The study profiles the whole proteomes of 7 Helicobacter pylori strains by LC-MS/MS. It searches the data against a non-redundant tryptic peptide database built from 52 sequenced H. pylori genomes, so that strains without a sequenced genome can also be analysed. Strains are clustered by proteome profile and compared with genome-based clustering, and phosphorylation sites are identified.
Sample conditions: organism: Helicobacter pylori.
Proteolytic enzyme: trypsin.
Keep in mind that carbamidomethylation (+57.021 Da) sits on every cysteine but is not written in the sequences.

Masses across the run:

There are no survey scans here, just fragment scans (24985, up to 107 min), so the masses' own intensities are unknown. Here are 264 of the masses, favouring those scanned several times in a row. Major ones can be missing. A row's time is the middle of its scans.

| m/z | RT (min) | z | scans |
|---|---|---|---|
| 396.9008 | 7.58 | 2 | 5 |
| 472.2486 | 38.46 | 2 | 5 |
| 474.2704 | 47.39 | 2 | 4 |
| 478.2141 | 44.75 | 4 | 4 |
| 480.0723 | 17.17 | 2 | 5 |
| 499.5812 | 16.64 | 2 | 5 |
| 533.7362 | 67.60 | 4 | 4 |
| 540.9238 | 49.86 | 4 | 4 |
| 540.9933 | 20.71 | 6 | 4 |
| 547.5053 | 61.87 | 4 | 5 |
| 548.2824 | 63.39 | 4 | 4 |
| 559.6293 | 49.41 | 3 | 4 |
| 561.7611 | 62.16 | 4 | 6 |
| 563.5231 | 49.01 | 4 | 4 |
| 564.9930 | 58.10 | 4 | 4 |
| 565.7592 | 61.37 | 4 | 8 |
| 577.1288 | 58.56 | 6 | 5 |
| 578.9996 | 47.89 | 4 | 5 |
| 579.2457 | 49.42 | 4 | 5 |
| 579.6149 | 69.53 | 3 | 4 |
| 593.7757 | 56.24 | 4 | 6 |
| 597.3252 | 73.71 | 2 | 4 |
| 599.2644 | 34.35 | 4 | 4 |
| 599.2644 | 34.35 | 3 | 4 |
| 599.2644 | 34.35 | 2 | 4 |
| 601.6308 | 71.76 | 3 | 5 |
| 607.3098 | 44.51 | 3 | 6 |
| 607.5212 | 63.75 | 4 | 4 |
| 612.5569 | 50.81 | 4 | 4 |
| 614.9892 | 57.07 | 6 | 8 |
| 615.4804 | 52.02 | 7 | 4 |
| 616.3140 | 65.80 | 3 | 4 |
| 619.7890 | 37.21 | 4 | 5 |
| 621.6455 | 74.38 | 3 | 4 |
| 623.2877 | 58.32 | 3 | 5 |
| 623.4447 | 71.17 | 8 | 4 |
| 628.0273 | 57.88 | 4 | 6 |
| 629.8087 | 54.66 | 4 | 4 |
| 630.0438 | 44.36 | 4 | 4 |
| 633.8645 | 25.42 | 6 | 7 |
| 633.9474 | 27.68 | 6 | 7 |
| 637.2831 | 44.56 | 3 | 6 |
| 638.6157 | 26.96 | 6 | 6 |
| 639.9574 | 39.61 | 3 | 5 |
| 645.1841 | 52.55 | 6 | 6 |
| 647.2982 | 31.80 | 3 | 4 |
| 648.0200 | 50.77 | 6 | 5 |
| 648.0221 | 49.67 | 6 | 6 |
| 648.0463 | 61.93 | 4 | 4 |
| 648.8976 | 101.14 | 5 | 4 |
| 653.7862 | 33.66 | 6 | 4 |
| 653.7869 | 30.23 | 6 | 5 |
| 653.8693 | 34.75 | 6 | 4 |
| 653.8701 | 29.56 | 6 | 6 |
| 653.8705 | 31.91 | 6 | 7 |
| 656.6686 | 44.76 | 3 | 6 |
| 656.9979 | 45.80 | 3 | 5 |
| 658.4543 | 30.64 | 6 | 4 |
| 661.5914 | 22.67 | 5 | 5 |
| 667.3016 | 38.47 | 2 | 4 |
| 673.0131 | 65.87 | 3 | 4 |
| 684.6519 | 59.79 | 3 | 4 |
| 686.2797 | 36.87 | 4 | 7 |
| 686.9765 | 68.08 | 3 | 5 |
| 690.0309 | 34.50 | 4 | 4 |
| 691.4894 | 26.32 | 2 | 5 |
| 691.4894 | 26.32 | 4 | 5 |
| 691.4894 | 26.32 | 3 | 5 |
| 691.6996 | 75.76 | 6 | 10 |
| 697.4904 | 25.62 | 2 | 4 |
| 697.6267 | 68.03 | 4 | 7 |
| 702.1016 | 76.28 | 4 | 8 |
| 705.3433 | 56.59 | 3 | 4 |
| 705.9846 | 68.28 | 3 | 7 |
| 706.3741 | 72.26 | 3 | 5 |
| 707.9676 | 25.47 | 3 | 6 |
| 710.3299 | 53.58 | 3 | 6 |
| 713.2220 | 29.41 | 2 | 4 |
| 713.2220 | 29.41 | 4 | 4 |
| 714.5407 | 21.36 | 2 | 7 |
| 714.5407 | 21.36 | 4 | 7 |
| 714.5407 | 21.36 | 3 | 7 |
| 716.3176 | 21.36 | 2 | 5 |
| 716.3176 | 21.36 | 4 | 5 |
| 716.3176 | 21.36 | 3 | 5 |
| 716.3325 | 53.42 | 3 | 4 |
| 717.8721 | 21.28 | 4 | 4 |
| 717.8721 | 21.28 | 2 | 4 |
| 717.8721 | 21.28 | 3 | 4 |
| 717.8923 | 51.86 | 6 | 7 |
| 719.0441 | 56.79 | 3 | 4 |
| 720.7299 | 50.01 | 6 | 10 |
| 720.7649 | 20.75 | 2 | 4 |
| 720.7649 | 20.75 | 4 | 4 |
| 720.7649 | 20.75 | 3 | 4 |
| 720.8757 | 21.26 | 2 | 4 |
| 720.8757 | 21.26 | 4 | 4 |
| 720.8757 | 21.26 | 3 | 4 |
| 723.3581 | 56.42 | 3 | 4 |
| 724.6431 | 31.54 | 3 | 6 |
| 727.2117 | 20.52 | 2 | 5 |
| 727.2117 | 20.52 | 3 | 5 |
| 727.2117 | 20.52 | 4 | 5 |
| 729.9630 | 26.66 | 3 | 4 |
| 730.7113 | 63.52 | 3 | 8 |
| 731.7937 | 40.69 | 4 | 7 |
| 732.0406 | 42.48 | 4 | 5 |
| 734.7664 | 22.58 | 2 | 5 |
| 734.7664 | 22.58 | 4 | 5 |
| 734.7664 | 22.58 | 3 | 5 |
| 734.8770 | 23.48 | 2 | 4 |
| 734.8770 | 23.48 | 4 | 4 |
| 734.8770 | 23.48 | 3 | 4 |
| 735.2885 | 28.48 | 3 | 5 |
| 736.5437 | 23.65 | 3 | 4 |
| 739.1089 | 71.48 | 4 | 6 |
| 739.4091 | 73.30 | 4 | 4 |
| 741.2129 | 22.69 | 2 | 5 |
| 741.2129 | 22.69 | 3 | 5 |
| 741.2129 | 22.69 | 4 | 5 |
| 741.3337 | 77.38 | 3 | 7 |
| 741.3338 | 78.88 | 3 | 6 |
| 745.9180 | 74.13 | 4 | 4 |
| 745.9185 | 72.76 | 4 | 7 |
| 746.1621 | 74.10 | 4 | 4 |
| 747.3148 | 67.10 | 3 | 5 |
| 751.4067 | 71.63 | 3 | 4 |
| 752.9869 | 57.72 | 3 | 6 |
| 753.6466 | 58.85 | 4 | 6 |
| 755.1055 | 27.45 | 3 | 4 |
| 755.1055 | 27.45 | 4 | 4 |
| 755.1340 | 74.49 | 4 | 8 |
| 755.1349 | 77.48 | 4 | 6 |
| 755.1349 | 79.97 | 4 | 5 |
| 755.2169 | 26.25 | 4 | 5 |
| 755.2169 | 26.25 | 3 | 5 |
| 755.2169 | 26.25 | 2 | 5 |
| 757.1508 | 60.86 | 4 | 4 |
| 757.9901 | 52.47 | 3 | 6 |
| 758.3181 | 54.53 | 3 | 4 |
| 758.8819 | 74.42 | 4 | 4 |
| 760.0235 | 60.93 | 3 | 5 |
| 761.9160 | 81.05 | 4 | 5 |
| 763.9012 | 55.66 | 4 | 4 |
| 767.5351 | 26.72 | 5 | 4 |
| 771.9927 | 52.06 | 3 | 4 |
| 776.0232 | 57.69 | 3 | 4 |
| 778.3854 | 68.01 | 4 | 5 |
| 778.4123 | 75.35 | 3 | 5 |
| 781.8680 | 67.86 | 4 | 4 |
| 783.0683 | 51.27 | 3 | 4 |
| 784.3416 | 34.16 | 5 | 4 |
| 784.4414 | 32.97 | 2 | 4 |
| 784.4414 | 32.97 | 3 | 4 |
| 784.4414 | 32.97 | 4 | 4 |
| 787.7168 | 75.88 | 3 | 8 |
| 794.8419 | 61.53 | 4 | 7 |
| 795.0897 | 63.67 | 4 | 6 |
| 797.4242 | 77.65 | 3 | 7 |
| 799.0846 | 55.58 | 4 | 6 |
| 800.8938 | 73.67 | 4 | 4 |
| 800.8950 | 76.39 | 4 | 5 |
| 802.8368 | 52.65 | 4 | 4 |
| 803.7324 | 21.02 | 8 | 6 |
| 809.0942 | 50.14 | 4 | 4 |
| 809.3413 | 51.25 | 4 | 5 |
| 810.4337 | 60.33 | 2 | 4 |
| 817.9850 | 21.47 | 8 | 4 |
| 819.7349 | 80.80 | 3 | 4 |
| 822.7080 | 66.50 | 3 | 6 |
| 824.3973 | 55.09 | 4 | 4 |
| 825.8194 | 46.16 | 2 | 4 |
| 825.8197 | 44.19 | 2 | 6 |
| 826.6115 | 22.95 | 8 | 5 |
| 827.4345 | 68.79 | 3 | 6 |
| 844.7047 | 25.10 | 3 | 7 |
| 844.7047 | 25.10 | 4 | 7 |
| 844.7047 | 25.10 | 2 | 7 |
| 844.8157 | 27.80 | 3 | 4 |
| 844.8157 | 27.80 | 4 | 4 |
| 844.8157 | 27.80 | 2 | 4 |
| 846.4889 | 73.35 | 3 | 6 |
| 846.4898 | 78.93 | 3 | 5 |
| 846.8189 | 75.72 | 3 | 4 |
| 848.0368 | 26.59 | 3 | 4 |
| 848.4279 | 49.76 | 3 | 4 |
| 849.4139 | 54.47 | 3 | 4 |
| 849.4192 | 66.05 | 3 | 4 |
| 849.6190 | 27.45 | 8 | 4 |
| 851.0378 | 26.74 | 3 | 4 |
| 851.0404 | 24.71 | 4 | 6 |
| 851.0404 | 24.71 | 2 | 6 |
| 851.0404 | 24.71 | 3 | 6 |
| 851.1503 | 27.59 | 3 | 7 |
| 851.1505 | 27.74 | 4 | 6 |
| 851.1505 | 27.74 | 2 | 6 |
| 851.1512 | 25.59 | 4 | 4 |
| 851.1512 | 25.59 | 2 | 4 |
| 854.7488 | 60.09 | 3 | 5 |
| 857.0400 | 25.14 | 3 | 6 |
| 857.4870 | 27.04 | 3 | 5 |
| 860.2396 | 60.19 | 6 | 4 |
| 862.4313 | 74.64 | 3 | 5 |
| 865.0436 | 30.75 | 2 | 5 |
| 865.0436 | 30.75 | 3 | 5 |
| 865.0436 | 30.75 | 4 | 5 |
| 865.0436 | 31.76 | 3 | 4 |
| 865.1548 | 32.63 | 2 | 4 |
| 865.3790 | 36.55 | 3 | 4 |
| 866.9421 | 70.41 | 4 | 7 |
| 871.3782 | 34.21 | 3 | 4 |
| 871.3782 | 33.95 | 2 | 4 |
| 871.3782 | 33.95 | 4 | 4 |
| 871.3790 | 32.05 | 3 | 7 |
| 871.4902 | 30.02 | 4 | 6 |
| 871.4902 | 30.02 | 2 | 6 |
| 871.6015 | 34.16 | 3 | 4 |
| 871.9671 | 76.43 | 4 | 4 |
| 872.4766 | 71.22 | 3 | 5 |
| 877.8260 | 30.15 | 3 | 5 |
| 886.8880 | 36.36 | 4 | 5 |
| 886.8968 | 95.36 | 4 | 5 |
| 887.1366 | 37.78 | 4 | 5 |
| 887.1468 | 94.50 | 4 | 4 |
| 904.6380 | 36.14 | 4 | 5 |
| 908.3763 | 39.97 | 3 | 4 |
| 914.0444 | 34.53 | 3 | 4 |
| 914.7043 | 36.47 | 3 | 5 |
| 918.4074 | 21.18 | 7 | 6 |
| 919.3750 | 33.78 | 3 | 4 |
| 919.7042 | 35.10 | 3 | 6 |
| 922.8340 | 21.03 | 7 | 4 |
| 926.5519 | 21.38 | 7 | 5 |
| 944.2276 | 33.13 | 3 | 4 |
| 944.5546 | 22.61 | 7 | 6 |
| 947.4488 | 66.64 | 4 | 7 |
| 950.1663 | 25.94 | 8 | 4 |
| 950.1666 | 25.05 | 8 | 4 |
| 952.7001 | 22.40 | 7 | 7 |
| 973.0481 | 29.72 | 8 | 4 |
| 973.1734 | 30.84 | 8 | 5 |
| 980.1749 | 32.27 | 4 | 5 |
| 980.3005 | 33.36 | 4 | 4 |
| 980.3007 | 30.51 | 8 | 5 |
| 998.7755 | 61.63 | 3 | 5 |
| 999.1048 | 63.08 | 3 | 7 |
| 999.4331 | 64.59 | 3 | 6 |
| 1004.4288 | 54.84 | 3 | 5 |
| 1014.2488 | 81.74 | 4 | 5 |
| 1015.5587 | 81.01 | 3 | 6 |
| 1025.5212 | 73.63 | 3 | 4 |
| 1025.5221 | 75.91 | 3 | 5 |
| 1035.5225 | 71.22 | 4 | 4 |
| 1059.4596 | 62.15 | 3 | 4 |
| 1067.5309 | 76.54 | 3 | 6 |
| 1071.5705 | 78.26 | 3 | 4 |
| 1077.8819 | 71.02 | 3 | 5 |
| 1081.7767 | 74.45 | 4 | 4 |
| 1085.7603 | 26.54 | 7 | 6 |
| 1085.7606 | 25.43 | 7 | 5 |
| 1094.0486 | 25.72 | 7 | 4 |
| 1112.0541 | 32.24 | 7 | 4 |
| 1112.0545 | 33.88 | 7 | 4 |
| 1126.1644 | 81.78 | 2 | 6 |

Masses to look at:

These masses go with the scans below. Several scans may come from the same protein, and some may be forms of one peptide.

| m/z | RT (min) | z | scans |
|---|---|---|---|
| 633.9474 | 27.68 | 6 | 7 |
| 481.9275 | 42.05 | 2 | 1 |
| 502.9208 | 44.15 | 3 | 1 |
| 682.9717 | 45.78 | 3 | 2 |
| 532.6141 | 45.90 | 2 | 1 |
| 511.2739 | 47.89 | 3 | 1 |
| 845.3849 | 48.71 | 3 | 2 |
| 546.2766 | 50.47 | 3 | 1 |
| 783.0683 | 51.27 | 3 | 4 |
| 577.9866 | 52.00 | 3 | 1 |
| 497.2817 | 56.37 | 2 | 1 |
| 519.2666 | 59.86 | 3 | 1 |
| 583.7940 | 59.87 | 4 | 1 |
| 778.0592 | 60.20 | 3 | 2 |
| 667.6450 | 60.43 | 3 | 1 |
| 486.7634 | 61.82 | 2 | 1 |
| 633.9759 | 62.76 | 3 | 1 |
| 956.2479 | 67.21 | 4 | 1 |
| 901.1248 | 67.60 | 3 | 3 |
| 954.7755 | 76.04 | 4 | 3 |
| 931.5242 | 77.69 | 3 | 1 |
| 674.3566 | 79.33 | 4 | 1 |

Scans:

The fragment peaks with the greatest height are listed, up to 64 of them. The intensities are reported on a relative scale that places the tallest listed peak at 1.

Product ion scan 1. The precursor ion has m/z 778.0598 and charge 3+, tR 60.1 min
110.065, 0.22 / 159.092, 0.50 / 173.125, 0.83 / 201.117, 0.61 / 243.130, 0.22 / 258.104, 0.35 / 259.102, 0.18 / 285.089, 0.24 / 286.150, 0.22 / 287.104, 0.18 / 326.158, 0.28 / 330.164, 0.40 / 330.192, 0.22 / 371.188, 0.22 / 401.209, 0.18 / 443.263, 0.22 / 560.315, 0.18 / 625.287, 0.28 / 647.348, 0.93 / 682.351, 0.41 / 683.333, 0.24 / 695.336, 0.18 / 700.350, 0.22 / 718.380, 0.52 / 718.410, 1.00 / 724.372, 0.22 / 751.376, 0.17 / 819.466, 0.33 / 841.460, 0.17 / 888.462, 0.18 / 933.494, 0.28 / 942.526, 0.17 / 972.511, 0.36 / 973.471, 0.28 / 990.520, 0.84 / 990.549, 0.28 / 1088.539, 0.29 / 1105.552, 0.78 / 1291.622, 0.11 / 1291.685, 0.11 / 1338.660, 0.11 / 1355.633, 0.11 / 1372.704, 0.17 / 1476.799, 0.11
Ion assignments: 560.315 y5+, 647.348 y6+, 718.380 y7+, 1291.622 y12+, 330.164 b3+, 700.350 b6+, 401.209 y8-H2O++, 973.471 y10-NH3+, 682.351 b6-H2O+, 683.333 b6-NH3+, 173.125 a2+, 159.092 imm W
Ranking:
  SIELQEIEVWDGNTASSNALR (prob. 0.90)

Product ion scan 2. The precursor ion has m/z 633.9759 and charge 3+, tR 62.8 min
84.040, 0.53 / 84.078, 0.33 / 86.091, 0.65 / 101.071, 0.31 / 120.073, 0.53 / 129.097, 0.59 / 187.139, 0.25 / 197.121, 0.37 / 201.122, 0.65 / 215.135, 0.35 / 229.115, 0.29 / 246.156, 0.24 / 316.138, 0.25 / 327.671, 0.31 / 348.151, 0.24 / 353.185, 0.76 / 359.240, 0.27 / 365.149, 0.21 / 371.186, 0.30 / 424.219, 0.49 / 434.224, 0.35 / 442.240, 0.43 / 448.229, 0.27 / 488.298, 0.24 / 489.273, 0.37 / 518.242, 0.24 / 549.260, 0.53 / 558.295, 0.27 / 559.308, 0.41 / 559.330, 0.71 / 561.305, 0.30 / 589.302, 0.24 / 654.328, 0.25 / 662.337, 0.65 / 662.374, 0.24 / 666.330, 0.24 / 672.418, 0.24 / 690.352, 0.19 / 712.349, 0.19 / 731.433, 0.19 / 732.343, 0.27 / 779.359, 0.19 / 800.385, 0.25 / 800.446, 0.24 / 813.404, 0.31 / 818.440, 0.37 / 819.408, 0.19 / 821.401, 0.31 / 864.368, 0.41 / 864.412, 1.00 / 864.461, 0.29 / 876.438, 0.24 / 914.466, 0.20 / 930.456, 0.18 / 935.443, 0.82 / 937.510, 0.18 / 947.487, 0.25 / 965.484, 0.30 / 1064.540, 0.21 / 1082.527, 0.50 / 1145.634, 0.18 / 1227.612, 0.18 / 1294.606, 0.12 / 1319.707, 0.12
Ion assignments: 434.224 y4+, 549.260 y5+, 662.337 y6+, 864.412 y8+, 935.443 y9+, 1082.527 y10+, 371.186 b3+, 442.240 b4+, 589.302 b5+, 690.352 b6+, 965.484 b8+, 1294.606 y12-NH3+, 353.185 b3-H2O+, 424.219 b4-H2O+, 800.385 b7-H2O+, 947.487 b8-H2O+, 215.135 a2+, 561.305 a5+, 101.071 imm Q
Ranking:
  ELQAFTQFASDLDEASK (prob. 0.99)

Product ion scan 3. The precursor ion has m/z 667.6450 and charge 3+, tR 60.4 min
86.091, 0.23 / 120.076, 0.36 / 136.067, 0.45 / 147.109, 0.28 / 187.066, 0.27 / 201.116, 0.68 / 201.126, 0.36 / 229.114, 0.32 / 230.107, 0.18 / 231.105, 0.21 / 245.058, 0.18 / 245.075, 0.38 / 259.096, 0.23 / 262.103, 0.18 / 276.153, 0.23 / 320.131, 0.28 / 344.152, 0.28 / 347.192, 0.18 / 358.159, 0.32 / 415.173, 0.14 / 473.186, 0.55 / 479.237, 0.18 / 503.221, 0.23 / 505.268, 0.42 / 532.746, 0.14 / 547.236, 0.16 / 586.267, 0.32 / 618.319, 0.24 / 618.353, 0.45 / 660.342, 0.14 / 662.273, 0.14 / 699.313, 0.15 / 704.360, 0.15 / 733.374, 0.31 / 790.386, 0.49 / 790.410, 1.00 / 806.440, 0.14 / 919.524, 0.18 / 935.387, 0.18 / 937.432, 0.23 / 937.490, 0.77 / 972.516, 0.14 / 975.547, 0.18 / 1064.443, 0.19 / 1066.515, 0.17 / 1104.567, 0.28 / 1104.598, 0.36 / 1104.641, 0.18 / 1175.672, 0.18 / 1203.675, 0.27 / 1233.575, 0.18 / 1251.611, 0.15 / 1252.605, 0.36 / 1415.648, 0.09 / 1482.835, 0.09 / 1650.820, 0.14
Ion assignments: 276.153 y2+, 347.192 y3+, 505.268 y5+, 618.353 y6+, 733.374 y7+, 790.386 y8+, 1066.515 y10+, 1415.648 y13+, 229.114 b2+, 344.152 b3+, 473.186 b4+, 586.267 b5+, 935.387 b8+, 1064.443 b9+, 699.313 y13-H2O++, 201.126 a2+, 358.159 int. IDE
Ranking:
  DIDELYGEEFGDLGTAEK (prob. 0.99)

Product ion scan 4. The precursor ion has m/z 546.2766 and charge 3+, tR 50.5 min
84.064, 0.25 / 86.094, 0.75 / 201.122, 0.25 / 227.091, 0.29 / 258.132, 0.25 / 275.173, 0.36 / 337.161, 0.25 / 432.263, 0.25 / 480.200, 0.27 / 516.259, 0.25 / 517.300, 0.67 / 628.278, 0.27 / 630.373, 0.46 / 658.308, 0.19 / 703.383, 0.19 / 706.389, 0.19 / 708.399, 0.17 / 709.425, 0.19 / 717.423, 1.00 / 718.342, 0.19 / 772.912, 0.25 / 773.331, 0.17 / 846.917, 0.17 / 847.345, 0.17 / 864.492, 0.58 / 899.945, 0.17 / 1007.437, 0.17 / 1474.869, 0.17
Ion assignments: 275.173 y2+, 517.300 y4+, 630.373 y5+, 717.423 y6+, 864.492 y7+, 773.331 b7+, 1007.437 b9+, 86.094 imm L/I
Ranking:
  GEIETNEFSLIEQK (prob. 0.90)

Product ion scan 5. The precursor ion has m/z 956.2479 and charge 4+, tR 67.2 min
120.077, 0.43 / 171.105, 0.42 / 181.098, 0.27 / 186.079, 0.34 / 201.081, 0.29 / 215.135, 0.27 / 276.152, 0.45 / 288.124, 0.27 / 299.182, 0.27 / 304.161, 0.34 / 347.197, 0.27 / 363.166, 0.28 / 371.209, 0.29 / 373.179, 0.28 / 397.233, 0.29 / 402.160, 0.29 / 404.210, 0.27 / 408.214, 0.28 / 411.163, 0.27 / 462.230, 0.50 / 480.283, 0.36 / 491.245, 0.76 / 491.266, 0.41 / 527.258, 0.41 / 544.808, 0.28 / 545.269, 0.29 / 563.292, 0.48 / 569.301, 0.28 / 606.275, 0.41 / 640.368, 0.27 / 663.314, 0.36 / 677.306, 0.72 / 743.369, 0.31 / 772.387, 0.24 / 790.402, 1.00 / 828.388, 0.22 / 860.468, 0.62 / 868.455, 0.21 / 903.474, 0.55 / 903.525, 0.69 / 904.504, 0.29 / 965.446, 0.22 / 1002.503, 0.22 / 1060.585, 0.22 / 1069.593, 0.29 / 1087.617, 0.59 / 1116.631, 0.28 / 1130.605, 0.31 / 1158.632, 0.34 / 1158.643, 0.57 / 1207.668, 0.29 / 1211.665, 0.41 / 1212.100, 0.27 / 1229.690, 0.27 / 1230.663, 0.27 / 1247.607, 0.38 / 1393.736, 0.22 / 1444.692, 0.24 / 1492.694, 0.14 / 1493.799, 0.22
Ion assignments: 276.152 y2+, 347.197 y3+, 404.210 y4+, 491.245 y5+, 606.275 y6+, 677.306 y7+, 790.402 y8+, 903.474 y9+, 1212.100 y24++, 1247.607 y25++, 304.161 b3+, 462.230 b5+, 563.292 b6+, 860.468 b9+, 1158.632 b13+, 772.387 y8-H2O+, 545.269 b6-H2O+, 743.369 b8-H2O+, 1211.665 b14-H2O+
Ranking:
  FGVSATPTVVAGAAVAGGAAAESEEKTEFNVILADSGAEK (prob. 0.90)

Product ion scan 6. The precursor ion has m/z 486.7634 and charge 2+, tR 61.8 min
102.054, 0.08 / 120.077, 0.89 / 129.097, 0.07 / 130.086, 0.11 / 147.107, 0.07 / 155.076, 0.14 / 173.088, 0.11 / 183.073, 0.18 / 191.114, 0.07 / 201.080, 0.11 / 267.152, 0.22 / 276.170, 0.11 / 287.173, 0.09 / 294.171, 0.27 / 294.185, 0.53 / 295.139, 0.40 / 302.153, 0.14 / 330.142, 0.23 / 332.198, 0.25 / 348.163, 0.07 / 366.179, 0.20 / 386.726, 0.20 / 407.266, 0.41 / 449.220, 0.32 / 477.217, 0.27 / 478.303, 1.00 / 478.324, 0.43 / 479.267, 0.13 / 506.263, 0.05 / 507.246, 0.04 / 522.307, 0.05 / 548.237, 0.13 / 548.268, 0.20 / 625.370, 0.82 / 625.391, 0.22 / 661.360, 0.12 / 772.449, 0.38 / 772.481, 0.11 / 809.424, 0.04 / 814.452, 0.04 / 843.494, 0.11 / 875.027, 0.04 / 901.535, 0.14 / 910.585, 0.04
Ion assignments: 294.185 y2+, 407.266 y3+, 478.303 y4+, 625.370 y5+, 772.449 y6+, 386.726 y6++, 130.086 y1-NH3+, 276.170 y2-H2O+, 183.073 b2-H2O+, 330.142 b3-H2O+, 477.217 b4-H2O+, 102.054 a1+, 332.198 int. FAL, 479.267 int. FFAL
Ranking:
  EAFFALFK (prob. 0.99)

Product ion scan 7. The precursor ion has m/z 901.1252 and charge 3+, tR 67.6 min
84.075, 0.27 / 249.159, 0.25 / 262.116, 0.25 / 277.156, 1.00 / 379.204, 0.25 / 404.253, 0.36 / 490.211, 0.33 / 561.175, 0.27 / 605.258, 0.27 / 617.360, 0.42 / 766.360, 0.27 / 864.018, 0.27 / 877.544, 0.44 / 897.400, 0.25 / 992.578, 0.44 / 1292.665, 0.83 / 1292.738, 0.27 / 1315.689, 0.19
Ion assignments: 404.253 y4+, 617.360 y6+, 1292.665 y12+, 277.156 b2+, 766.360 b6+, 897.400 b7+, 249.159 a2+
Ranking:
  YILSECMASVGVVGNEDFINVSIGK (prob. 0.60)
  other (prob. 0.40)

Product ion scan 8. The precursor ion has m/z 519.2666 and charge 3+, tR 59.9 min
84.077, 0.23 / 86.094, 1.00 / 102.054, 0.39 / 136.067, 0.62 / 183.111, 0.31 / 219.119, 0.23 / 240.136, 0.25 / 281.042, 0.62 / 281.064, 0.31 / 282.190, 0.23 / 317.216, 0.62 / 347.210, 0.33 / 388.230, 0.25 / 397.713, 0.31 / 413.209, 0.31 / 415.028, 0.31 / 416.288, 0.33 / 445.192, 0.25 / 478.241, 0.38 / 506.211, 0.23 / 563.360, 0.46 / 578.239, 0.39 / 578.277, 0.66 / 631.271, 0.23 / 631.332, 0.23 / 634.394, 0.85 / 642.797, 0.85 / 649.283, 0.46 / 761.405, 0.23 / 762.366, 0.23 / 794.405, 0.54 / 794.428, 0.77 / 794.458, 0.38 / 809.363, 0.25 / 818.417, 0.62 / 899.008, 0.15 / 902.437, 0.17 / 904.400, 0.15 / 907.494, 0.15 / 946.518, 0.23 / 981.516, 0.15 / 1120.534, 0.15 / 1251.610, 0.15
Ion assignments: 317.216 y3+, 416.288 y4+, 563.360 y5+, 634.394 y6+, 794.428 y7+, 397.713 y7++, 907.494 y8+, 649.283 b6+, 762.366 b7+, 631.271 b6-H2O+, 904.400 b8-H2O+, 102.054 a1+, 86.094 imm L/I
Ranking:
  EVYAGEICAFVGLK (prob. 0.90)

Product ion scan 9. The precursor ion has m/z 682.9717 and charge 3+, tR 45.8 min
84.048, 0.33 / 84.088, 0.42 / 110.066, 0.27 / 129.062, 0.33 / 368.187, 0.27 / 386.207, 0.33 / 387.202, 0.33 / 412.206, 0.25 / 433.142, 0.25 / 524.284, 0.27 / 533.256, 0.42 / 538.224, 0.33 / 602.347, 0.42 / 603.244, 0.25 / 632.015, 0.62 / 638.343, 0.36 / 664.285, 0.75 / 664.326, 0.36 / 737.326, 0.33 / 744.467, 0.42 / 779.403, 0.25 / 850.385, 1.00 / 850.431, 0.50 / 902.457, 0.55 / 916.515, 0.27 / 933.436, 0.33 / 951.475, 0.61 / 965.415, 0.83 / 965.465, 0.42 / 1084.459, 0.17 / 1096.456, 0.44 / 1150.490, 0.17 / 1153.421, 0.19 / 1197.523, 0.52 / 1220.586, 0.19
Ion assignments: 533.256 y4+, 664.285 y5+, 850.385 y6+, 965.415 y7+, 1096.456 y8+, 951.475 b10+, 1197.523 b12+, 386.207 y3-H2O+, 933.436 b10-H2O+
Ranking:
  IGEVHDGAATMDWMEQEK (prob. 0.90)

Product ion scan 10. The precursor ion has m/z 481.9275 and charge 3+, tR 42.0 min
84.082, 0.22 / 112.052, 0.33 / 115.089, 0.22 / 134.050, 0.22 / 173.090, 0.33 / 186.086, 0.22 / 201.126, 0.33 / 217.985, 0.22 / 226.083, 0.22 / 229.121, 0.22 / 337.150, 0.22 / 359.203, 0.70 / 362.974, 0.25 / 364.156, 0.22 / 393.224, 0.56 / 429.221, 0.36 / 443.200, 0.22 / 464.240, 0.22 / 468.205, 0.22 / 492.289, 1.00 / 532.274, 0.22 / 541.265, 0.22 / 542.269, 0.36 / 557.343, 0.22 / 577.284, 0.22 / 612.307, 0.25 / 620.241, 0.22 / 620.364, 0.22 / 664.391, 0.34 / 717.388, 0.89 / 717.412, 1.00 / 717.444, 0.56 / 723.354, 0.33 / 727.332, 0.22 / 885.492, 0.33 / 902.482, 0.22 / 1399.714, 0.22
Ion assignments: 393.224 y3+, 492.289 y4+, 717.412 y6+, 359.203 y6++, 902.482 y8+, 229.121 b2+, 201.126 a2+
Ranking:
  VEAEIGQPQVAFR (prob. 0.90)

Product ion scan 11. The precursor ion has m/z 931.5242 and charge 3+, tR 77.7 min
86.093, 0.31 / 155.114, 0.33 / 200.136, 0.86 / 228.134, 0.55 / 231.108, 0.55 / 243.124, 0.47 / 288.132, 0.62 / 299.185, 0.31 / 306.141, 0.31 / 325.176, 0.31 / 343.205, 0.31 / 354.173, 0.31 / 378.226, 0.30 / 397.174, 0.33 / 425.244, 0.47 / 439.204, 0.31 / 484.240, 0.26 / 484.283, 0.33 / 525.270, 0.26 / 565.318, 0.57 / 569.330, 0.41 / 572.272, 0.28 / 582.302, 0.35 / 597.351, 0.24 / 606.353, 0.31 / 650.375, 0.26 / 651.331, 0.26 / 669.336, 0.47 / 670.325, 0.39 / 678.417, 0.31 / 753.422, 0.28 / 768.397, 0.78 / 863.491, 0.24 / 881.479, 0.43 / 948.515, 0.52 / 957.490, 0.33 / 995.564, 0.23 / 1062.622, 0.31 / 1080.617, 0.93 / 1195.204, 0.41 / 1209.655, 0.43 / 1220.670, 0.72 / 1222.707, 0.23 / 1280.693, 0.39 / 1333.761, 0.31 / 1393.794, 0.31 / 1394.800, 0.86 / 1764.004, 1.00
Ion assignments: 525.270 y5+, 582.302 y6+, 669.336 y7+, 768.397 y8+, 881.479 y9+, 1080.617 y11+, 1209.655 y12+, 1280.693 y13+, 1393.794 y14+, 995.564 y20++, 306.141 b3+, 1062.622 b22++, 231.108 b2-H2O+, 288.132 b3-H2O+
Ranking:
  FTGVGGQGVLLAGEILAEAKIVSGGYGTK (prob. 0.90)

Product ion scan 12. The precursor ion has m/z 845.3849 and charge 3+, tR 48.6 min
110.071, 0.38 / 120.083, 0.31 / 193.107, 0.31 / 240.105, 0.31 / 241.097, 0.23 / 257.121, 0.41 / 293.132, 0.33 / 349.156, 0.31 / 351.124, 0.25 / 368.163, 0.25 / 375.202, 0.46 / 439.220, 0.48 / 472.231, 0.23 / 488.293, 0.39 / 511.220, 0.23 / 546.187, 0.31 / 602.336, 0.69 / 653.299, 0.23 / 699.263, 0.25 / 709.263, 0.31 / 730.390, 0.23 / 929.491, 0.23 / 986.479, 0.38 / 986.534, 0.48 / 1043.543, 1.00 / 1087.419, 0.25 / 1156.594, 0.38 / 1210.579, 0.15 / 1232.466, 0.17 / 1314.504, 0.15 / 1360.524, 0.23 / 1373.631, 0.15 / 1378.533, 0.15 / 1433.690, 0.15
Ion assignments: 375.202 y3+, 488.293 y4+, 602.336 y5+, 730.390 y6+, 929.491 y8+, 1043.543 y10+, 1156.594 y11+, 1087.419 b10+, 1378.533 b12+, 546.187 b5-H2O+, 709.263 b6-H2O+, 1232.466 b11-H2O+, 1360.524 b12-H2O+, 349.156 int. GYQ, 368.163 int. GFY, 120.083 imm F
Ranking:
  EDDGFYM[Oxidation]GVGYQIGGAQQNINNK (prob. 0.90)

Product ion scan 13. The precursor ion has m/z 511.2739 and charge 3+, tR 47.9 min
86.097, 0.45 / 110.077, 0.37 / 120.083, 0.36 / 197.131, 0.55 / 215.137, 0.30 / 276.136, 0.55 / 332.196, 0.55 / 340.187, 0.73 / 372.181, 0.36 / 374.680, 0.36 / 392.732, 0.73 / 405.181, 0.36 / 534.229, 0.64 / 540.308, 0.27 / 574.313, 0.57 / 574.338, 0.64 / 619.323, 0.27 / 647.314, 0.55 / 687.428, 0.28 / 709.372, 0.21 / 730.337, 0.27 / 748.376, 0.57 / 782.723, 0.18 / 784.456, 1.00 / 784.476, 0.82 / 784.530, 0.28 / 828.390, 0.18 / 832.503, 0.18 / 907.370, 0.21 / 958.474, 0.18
Ion assignments: 332.196 y3+, 574.313 y5+, 784.456 y7+, 392.732 y7++, 276.136 b2+, 405.181 b3+, 534.229 b4+, 647.314 b5+, 958.474 b8+, 730.337 b6-H2O+, 828.390 b7-NH3+, 340.187 int. PIE, 372.181 int. EEI, 86.097 imm L/I, 120.083 imm F
Ranking:
  FQEEITPIEIANK (prob. 0.99)

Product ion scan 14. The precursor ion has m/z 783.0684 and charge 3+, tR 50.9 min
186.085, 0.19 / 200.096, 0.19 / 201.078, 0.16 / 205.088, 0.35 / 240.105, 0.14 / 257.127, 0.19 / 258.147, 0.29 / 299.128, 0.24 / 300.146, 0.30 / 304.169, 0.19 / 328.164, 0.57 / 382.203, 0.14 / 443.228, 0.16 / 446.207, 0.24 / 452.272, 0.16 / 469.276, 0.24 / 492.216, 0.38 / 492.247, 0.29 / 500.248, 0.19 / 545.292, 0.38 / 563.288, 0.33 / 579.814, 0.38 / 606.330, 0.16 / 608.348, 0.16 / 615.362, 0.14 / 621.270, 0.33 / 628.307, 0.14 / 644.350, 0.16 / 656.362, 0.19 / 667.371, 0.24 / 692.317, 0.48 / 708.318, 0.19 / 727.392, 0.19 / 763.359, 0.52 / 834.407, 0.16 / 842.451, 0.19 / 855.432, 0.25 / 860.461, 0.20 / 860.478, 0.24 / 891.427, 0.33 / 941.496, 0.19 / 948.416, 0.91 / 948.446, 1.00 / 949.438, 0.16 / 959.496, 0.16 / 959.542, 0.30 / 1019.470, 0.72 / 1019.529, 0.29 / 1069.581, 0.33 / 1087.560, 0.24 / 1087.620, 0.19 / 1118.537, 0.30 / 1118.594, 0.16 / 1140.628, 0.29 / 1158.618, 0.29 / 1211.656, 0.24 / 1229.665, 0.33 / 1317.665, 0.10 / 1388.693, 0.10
Compared with scan 5, this peptide measures about 1474.78 Da lighter. Shared peaks include that scan's b3+, b6+, b9+ and b13+.
Ion assignments: 621.270 y5+, 692.317 y6+, 763.359 y7+, 891.427 y9+, 446.207 y9++, 948.416 y10+, 1019.470 y11+, 1118.537 y12+, 1388.693 y16+, 304.169 b3+, 563.288 b6+, 860.461 b9+, 959.542 b10+, 1087.560 b12+, 1158.618 b13+, 1229.665 b14+, 258.147 y2-H2O+, 842.451 b9-H2O+, 941.496 b10-H2O+, 1069.581 b12-H2O+, 1140.628 b13-H2O+, 1211.656 b14-H2O+, 257.127 int. AGGA
Ranking:
  FGVSATPTVVAGAAVAGGAAAESEEK (prob. 0.90)

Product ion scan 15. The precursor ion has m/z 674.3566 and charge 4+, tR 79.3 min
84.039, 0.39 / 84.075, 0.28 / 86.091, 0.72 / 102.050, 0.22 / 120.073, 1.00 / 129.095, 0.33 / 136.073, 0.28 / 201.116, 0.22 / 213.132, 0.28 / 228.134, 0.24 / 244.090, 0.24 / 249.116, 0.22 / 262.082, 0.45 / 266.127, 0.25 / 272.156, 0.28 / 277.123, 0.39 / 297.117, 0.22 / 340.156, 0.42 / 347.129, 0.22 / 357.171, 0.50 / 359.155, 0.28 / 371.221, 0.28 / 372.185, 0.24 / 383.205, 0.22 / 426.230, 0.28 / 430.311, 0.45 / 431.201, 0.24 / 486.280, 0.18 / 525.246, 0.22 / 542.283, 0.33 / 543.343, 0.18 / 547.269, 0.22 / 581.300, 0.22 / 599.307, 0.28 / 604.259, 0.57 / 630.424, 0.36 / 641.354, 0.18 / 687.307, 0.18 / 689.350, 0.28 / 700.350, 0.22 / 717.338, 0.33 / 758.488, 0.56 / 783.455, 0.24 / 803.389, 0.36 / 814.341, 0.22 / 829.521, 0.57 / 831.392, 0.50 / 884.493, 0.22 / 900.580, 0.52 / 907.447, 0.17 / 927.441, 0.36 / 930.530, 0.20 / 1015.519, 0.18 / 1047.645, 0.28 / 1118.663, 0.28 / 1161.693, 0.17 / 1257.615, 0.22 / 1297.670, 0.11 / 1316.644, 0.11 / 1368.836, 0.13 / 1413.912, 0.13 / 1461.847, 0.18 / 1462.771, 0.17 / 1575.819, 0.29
Ion assignments: 430.311 y4+, 630.424 y6+, 758.488 y7+, 829.521 y8+, 1047.645 y10+, 1118.663 y11+, 262.082 b2+, 717.338 b6+, 814.341 b7-NH3+, 927.441 b8-NH3+, 1316.644 b11-NH3+
Ranking:
  M[Oxidation]NLNDINLFELNEAFAAQSLAVLK (prob. 0.35)
  M[Oxidation]NLNDINLFELNEAFAAQSIAVLK (prob. 0.35)
  M[Oxidation]NINDINLFELNEAFAAQSIAVLK (prob. 0.15)

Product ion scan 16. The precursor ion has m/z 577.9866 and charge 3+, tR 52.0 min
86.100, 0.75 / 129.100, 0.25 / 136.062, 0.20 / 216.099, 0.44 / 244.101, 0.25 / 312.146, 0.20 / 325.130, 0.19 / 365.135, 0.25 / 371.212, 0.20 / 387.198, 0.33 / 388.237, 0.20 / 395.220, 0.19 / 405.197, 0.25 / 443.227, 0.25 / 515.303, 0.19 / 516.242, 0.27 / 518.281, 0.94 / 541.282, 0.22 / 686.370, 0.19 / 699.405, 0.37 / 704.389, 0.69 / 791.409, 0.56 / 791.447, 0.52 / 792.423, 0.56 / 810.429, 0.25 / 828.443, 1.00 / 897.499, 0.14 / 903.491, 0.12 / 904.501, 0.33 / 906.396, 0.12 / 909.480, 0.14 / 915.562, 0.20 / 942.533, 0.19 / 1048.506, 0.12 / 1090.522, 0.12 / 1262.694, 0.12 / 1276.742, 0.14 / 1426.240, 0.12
Ion assignments: 405.197 y3+, 518.281 y4+, 704.389 y6+, 791.409 y7+, 904.501 y8+, 216.099 b2+, 699.405 b6+, 828.443 b7+, 686.370 y6-H2O+, 387.198 y7-H2O++, 810.429 b7-H2O+
Ranking:
  SQLKLEEISSVIEEK (prob. 0.99)

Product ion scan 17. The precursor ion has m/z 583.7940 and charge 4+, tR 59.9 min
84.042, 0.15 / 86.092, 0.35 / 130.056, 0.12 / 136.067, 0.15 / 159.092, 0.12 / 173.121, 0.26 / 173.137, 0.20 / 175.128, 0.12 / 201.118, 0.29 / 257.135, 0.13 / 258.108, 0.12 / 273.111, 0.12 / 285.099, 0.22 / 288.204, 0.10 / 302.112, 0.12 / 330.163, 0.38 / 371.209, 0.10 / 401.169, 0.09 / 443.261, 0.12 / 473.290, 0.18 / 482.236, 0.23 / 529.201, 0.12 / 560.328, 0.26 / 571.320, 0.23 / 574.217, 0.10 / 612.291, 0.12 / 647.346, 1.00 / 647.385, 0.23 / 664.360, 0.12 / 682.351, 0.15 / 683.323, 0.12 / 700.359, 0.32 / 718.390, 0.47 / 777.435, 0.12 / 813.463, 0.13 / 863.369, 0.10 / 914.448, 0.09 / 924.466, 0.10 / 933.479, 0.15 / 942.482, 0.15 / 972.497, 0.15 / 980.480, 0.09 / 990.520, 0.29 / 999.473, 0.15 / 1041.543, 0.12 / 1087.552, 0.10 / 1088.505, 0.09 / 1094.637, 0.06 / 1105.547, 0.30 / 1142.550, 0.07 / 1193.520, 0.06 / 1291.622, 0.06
Same neutral mass as scan 1, in a different charge state and at about the same time. Shared peaks include scan 1's b3+, b6+, y6+, y7+ and y12+.
Ion assignments: 288.204 y2+, 473.290 y4+, 647.346 y6+, 718.390 y7+, 933.479 y9+, 1291.622 y12+, 330.163 b3+, 700.359 b6+, 942.482 b8+, 1041.543 b9+, 972.497 y10-H2O+, 1088.505 y11-NH3+, 682.351 b6-H2O+, 683.323 b6-NH3+, 924.466 b8-H2O+, 159.092 imm W
Ranking:
  SIELQEIEVWDGNTASSNALR (prob. 0.90)

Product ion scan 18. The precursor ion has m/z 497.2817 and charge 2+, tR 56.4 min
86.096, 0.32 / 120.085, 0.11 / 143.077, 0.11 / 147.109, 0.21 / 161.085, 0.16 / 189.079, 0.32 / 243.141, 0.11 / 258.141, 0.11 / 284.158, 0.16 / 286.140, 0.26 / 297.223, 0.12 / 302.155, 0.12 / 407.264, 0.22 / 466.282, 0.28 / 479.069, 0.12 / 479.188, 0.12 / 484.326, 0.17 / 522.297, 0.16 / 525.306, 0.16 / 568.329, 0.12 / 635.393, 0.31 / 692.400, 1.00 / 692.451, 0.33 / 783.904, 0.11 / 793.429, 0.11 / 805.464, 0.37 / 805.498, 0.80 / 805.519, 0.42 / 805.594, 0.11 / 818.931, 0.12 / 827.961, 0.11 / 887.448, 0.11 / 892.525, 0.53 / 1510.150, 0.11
Ion assignments: 407.264 y3+, 522.297 y4+, 635.393 y5+, 692.400 y6+, 805.498 y7+, 892.525 y8+, 284.158 b3-H2O+, 286.140 int. GLD, 86.096 imm L/I
Ranking:
  TSLGLDLFK (prob. 0.99)

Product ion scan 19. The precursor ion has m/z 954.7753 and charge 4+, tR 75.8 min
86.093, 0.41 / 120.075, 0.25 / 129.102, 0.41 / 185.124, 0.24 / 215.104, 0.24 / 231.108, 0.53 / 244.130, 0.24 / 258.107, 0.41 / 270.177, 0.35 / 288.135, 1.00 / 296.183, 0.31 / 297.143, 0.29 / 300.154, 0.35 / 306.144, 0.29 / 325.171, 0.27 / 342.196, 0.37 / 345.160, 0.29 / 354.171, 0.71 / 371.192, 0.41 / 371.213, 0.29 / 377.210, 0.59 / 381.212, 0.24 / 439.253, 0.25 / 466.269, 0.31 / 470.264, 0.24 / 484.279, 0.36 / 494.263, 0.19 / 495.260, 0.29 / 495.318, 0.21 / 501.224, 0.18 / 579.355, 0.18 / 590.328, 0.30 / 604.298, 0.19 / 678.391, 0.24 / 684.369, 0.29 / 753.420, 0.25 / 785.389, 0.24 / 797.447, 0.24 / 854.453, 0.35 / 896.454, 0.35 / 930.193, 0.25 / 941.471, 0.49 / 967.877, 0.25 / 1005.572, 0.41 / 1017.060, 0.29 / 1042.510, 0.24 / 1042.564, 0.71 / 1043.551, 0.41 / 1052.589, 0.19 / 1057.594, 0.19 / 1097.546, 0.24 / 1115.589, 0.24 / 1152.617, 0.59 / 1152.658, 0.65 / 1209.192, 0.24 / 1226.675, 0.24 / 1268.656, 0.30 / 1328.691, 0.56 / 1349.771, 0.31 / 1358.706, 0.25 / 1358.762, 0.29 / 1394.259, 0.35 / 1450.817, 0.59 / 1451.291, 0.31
Ion assignments: 590.328 y5+, 854.453 y7+, 941.471 y8+, 1042.510 y9+, 1328.691 y12+, 896.454 y17++, 1152.617 y22++, 1358.706 y26++, 306.144 b3+, 1043.551 y20-H2O++, 288.135 b3-H2O+, 785.389 b9-H2O+, 1268.656 b14-H2O+, 244.130 int. VSG, 258.107 int. AGE, 300.154 int. GEI, 371.192 int. LAGE
Ranking:
  FTGVGGQGVLLAGEILAEAKIVSGGYGTKTSTYTSQVR (prob. 0.60)
  other (prob. 0.40)

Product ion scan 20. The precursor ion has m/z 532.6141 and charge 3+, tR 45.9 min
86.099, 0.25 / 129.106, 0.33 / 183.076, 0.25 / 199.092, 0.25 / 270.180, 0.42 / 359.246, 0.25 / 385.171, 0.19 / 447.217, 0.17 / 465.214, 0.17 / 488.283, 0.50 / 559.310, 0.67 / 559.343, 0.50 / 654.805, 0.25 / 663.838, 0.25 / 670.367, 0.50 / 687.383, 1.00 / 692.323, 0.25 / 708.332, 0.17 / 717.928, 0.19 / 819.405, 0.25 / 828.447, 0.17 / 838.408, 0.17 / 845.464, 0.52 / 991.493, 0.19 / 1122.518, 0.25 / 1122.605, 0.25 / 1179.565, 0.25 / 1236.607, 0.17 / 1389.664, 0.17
Ion assignments: 359.246 y3+, 488.283 y4+, 559.310 y5+, 687.383 y6+, 845.464 y8+, 1179.565 y12+, 663.838 y13++, 270.180 b3+, 838.408 b9+, 991.493 y9-NH3+, 86.099 imm L/I
Ranking:
  AVVFGGGYSAQAEALR (prob. 0.99)

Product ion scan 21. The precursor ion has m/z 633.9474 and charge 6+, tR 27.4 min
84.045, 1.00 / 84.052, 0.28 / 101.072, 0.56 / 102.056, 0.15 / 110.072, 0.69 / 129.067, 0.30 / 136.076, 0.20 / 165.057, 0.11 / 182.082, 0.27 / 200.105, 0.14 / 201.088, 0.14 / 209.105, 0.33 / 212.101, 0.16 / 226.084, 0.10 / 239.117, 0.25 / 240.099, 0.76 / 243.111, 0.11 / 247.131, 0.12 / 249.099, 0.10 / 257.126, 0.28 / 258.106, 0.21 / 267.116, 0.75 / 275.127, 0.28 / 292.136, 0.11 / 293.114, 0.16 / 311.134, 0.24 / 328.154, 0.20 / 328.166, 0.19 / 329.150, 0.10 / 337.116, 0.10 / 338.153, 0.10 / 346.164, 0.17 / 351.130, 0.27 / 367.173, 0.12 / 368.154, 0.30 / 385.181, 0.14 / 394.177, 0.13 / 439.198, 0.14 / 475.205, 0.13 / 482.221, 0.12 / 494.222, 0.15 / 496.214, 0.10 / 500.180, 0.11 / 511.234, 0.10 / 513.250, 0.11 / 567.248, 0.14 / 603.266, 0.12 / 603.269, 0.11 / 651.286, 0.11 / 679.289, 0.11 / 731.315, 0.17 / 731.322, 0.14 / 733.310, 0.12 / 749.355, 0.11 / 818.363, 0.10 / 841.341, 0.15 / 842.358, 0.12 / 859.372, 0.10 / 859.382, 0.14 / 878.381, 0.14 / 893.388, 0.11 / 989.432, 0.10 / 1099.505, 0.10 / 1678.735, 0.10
Ion assignments: -
Ranking: unassigned

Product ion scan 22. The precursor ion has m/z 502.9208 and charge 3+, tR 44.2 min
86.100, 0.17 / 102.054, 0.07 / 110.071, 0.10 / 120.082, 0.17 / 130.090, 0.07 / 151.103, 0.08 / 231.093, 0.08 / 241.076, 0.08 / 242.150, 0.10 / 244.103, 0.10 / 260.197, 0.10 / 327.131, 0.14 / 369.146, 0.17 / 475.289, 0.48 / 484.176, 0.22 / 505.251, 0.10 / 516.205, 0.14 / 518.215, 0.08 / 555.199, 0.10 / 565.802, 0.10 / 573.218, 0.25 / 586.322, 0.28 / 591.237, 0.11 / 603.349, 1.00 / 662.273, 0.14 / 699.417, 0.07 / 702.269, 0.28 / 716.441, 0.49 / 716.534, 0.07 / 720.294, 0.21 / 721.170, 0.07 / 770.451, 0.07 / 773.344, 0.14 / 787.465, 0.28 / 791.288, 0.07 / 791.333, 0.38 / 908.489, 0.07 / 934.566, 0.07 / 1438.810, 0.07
Ion assignments: 260.197 y2+, 475.289 y4+, 603.349 y5+, 716.441 y6+, 787.465 y7+, 573.218 b5+, 720.294 b6+, 791.333 b7+, 586.322 y5-NH3+, 699.417 y6-NH3+, 770.451 y7-NH3+, 369.146 b3-H2O+, 484.176 b4-H2O+, 555.199 b5-H2O+, 702.269 b6-H2O+, 102.054 a1+, 231.093 a2+, 242.150 int. LQ, 120.082 imm F
Ranking:
  EEQDAFALQSQLK (prob. 0.99)

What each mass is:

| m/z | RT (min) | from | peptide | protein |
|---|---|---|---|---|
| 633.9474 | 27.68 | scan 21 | unassigned | - |
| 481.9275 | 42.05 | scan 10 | VEAEIGQPQVAFR | fusA |
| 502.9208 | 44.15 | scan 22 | EEQDAFALQSQLK | a variant or close relative of thl |
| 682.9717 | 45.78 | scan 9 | IGEVHDGAATMDWMEQEK | fusA |
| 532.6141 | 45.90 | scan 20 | AVVFGGGYSAQAEALR | rpsI |
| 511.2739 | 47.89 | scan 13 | FQEEITPIEIANK | thl |
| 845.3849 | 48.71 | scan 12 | EDDGFYM[Oxidation]GVGYQIGGAQQNINNK | Outer membrane protein (A0A496JF80) |
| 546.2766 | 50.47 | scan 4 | GEIETNEFSLIEQK | atpA |
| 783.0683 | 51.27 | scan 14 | FGVSATPTVVAGAAVAGGAAAESEEK | rplL |
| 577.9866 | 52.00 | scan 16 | SQLKLEEISSVIEEK | atpA |
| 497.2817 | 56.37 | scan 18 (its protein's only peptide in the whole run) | TSLGLDLFK | nuoI (rests on one peptide) |
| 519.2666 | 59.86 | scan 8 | EVYAGEICAFVGLK | fusA |
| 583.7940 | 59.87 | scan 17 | SIELQEIEVWDGNTASSNALR | 2-oxoacid:ferredoxin oxidoreductase subunit alpha (A0A293SDE7) |
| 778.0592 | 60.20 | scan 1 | SIELQEIEVWDGNTASSNALR | 2-oxoacid:ferredoxin oxidoreductase subunit alpha (A0A293SDE7) |
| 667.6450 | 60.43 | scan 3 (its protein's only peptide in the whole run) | DIDELYGEEFGDLGTAEK | Energy transducer TonB (A0A3N5DF83) (rests on one peptide) |
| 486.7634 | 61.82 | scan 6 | EAFFALFK | Polyisoprenoid-binding protein (A0A518YG59) |
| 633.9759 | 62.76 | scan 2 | ELQAFTQFASDLDEASK | atpA |
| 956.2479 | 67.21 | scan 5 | FGVSATPTVVAGAAVAGGAAAESEEKTEFNVILADSGAEK | rplL |
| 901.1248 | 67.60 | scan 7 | YILSECMASVGVVGNEDFINVSIGK (uncertain) | rplB, if the peptide is right |
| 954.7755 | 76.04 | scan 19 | FTGVGGQGVLLAGEILAEAKIVSGGYGTKTSTYTSQVR (uncertain) | oorC, if the peptide is right |
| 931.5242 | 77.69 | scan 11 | FTGVGGQGVLLAGEILAEAKIVSGGYGTK | oorC |
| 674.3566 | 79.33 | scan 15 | M[Oxidation]NLNDINLFELNEAFAAQSLAVLK (I or L uncertain) | thl |

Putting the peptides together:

- Scans 2, 4 and 16: 3 peptides of ATP synthase subunit alpha (atpA, P55987). These scans cover residues 2-16, 120-133 and 392-408 of its 503 residues.
- Scans 5 and 14: 2 peptides of Large ribosomal subunit protein bL12 (rplL, P55834). These scans cover residues 31-70 of its 125 residues.
- Scans 8, 9 and 10: 3 peptides of Elongation factor G (fusA, P56002). These scans cover residues 40-57, 368-381 and 471-483 of its 692 residues.
- Scans 13, 15 and 22: 3 peptides of ACETYL-COA ACETYLTRANSFERASE (thl, Q9ZLE2) or of its close relatives.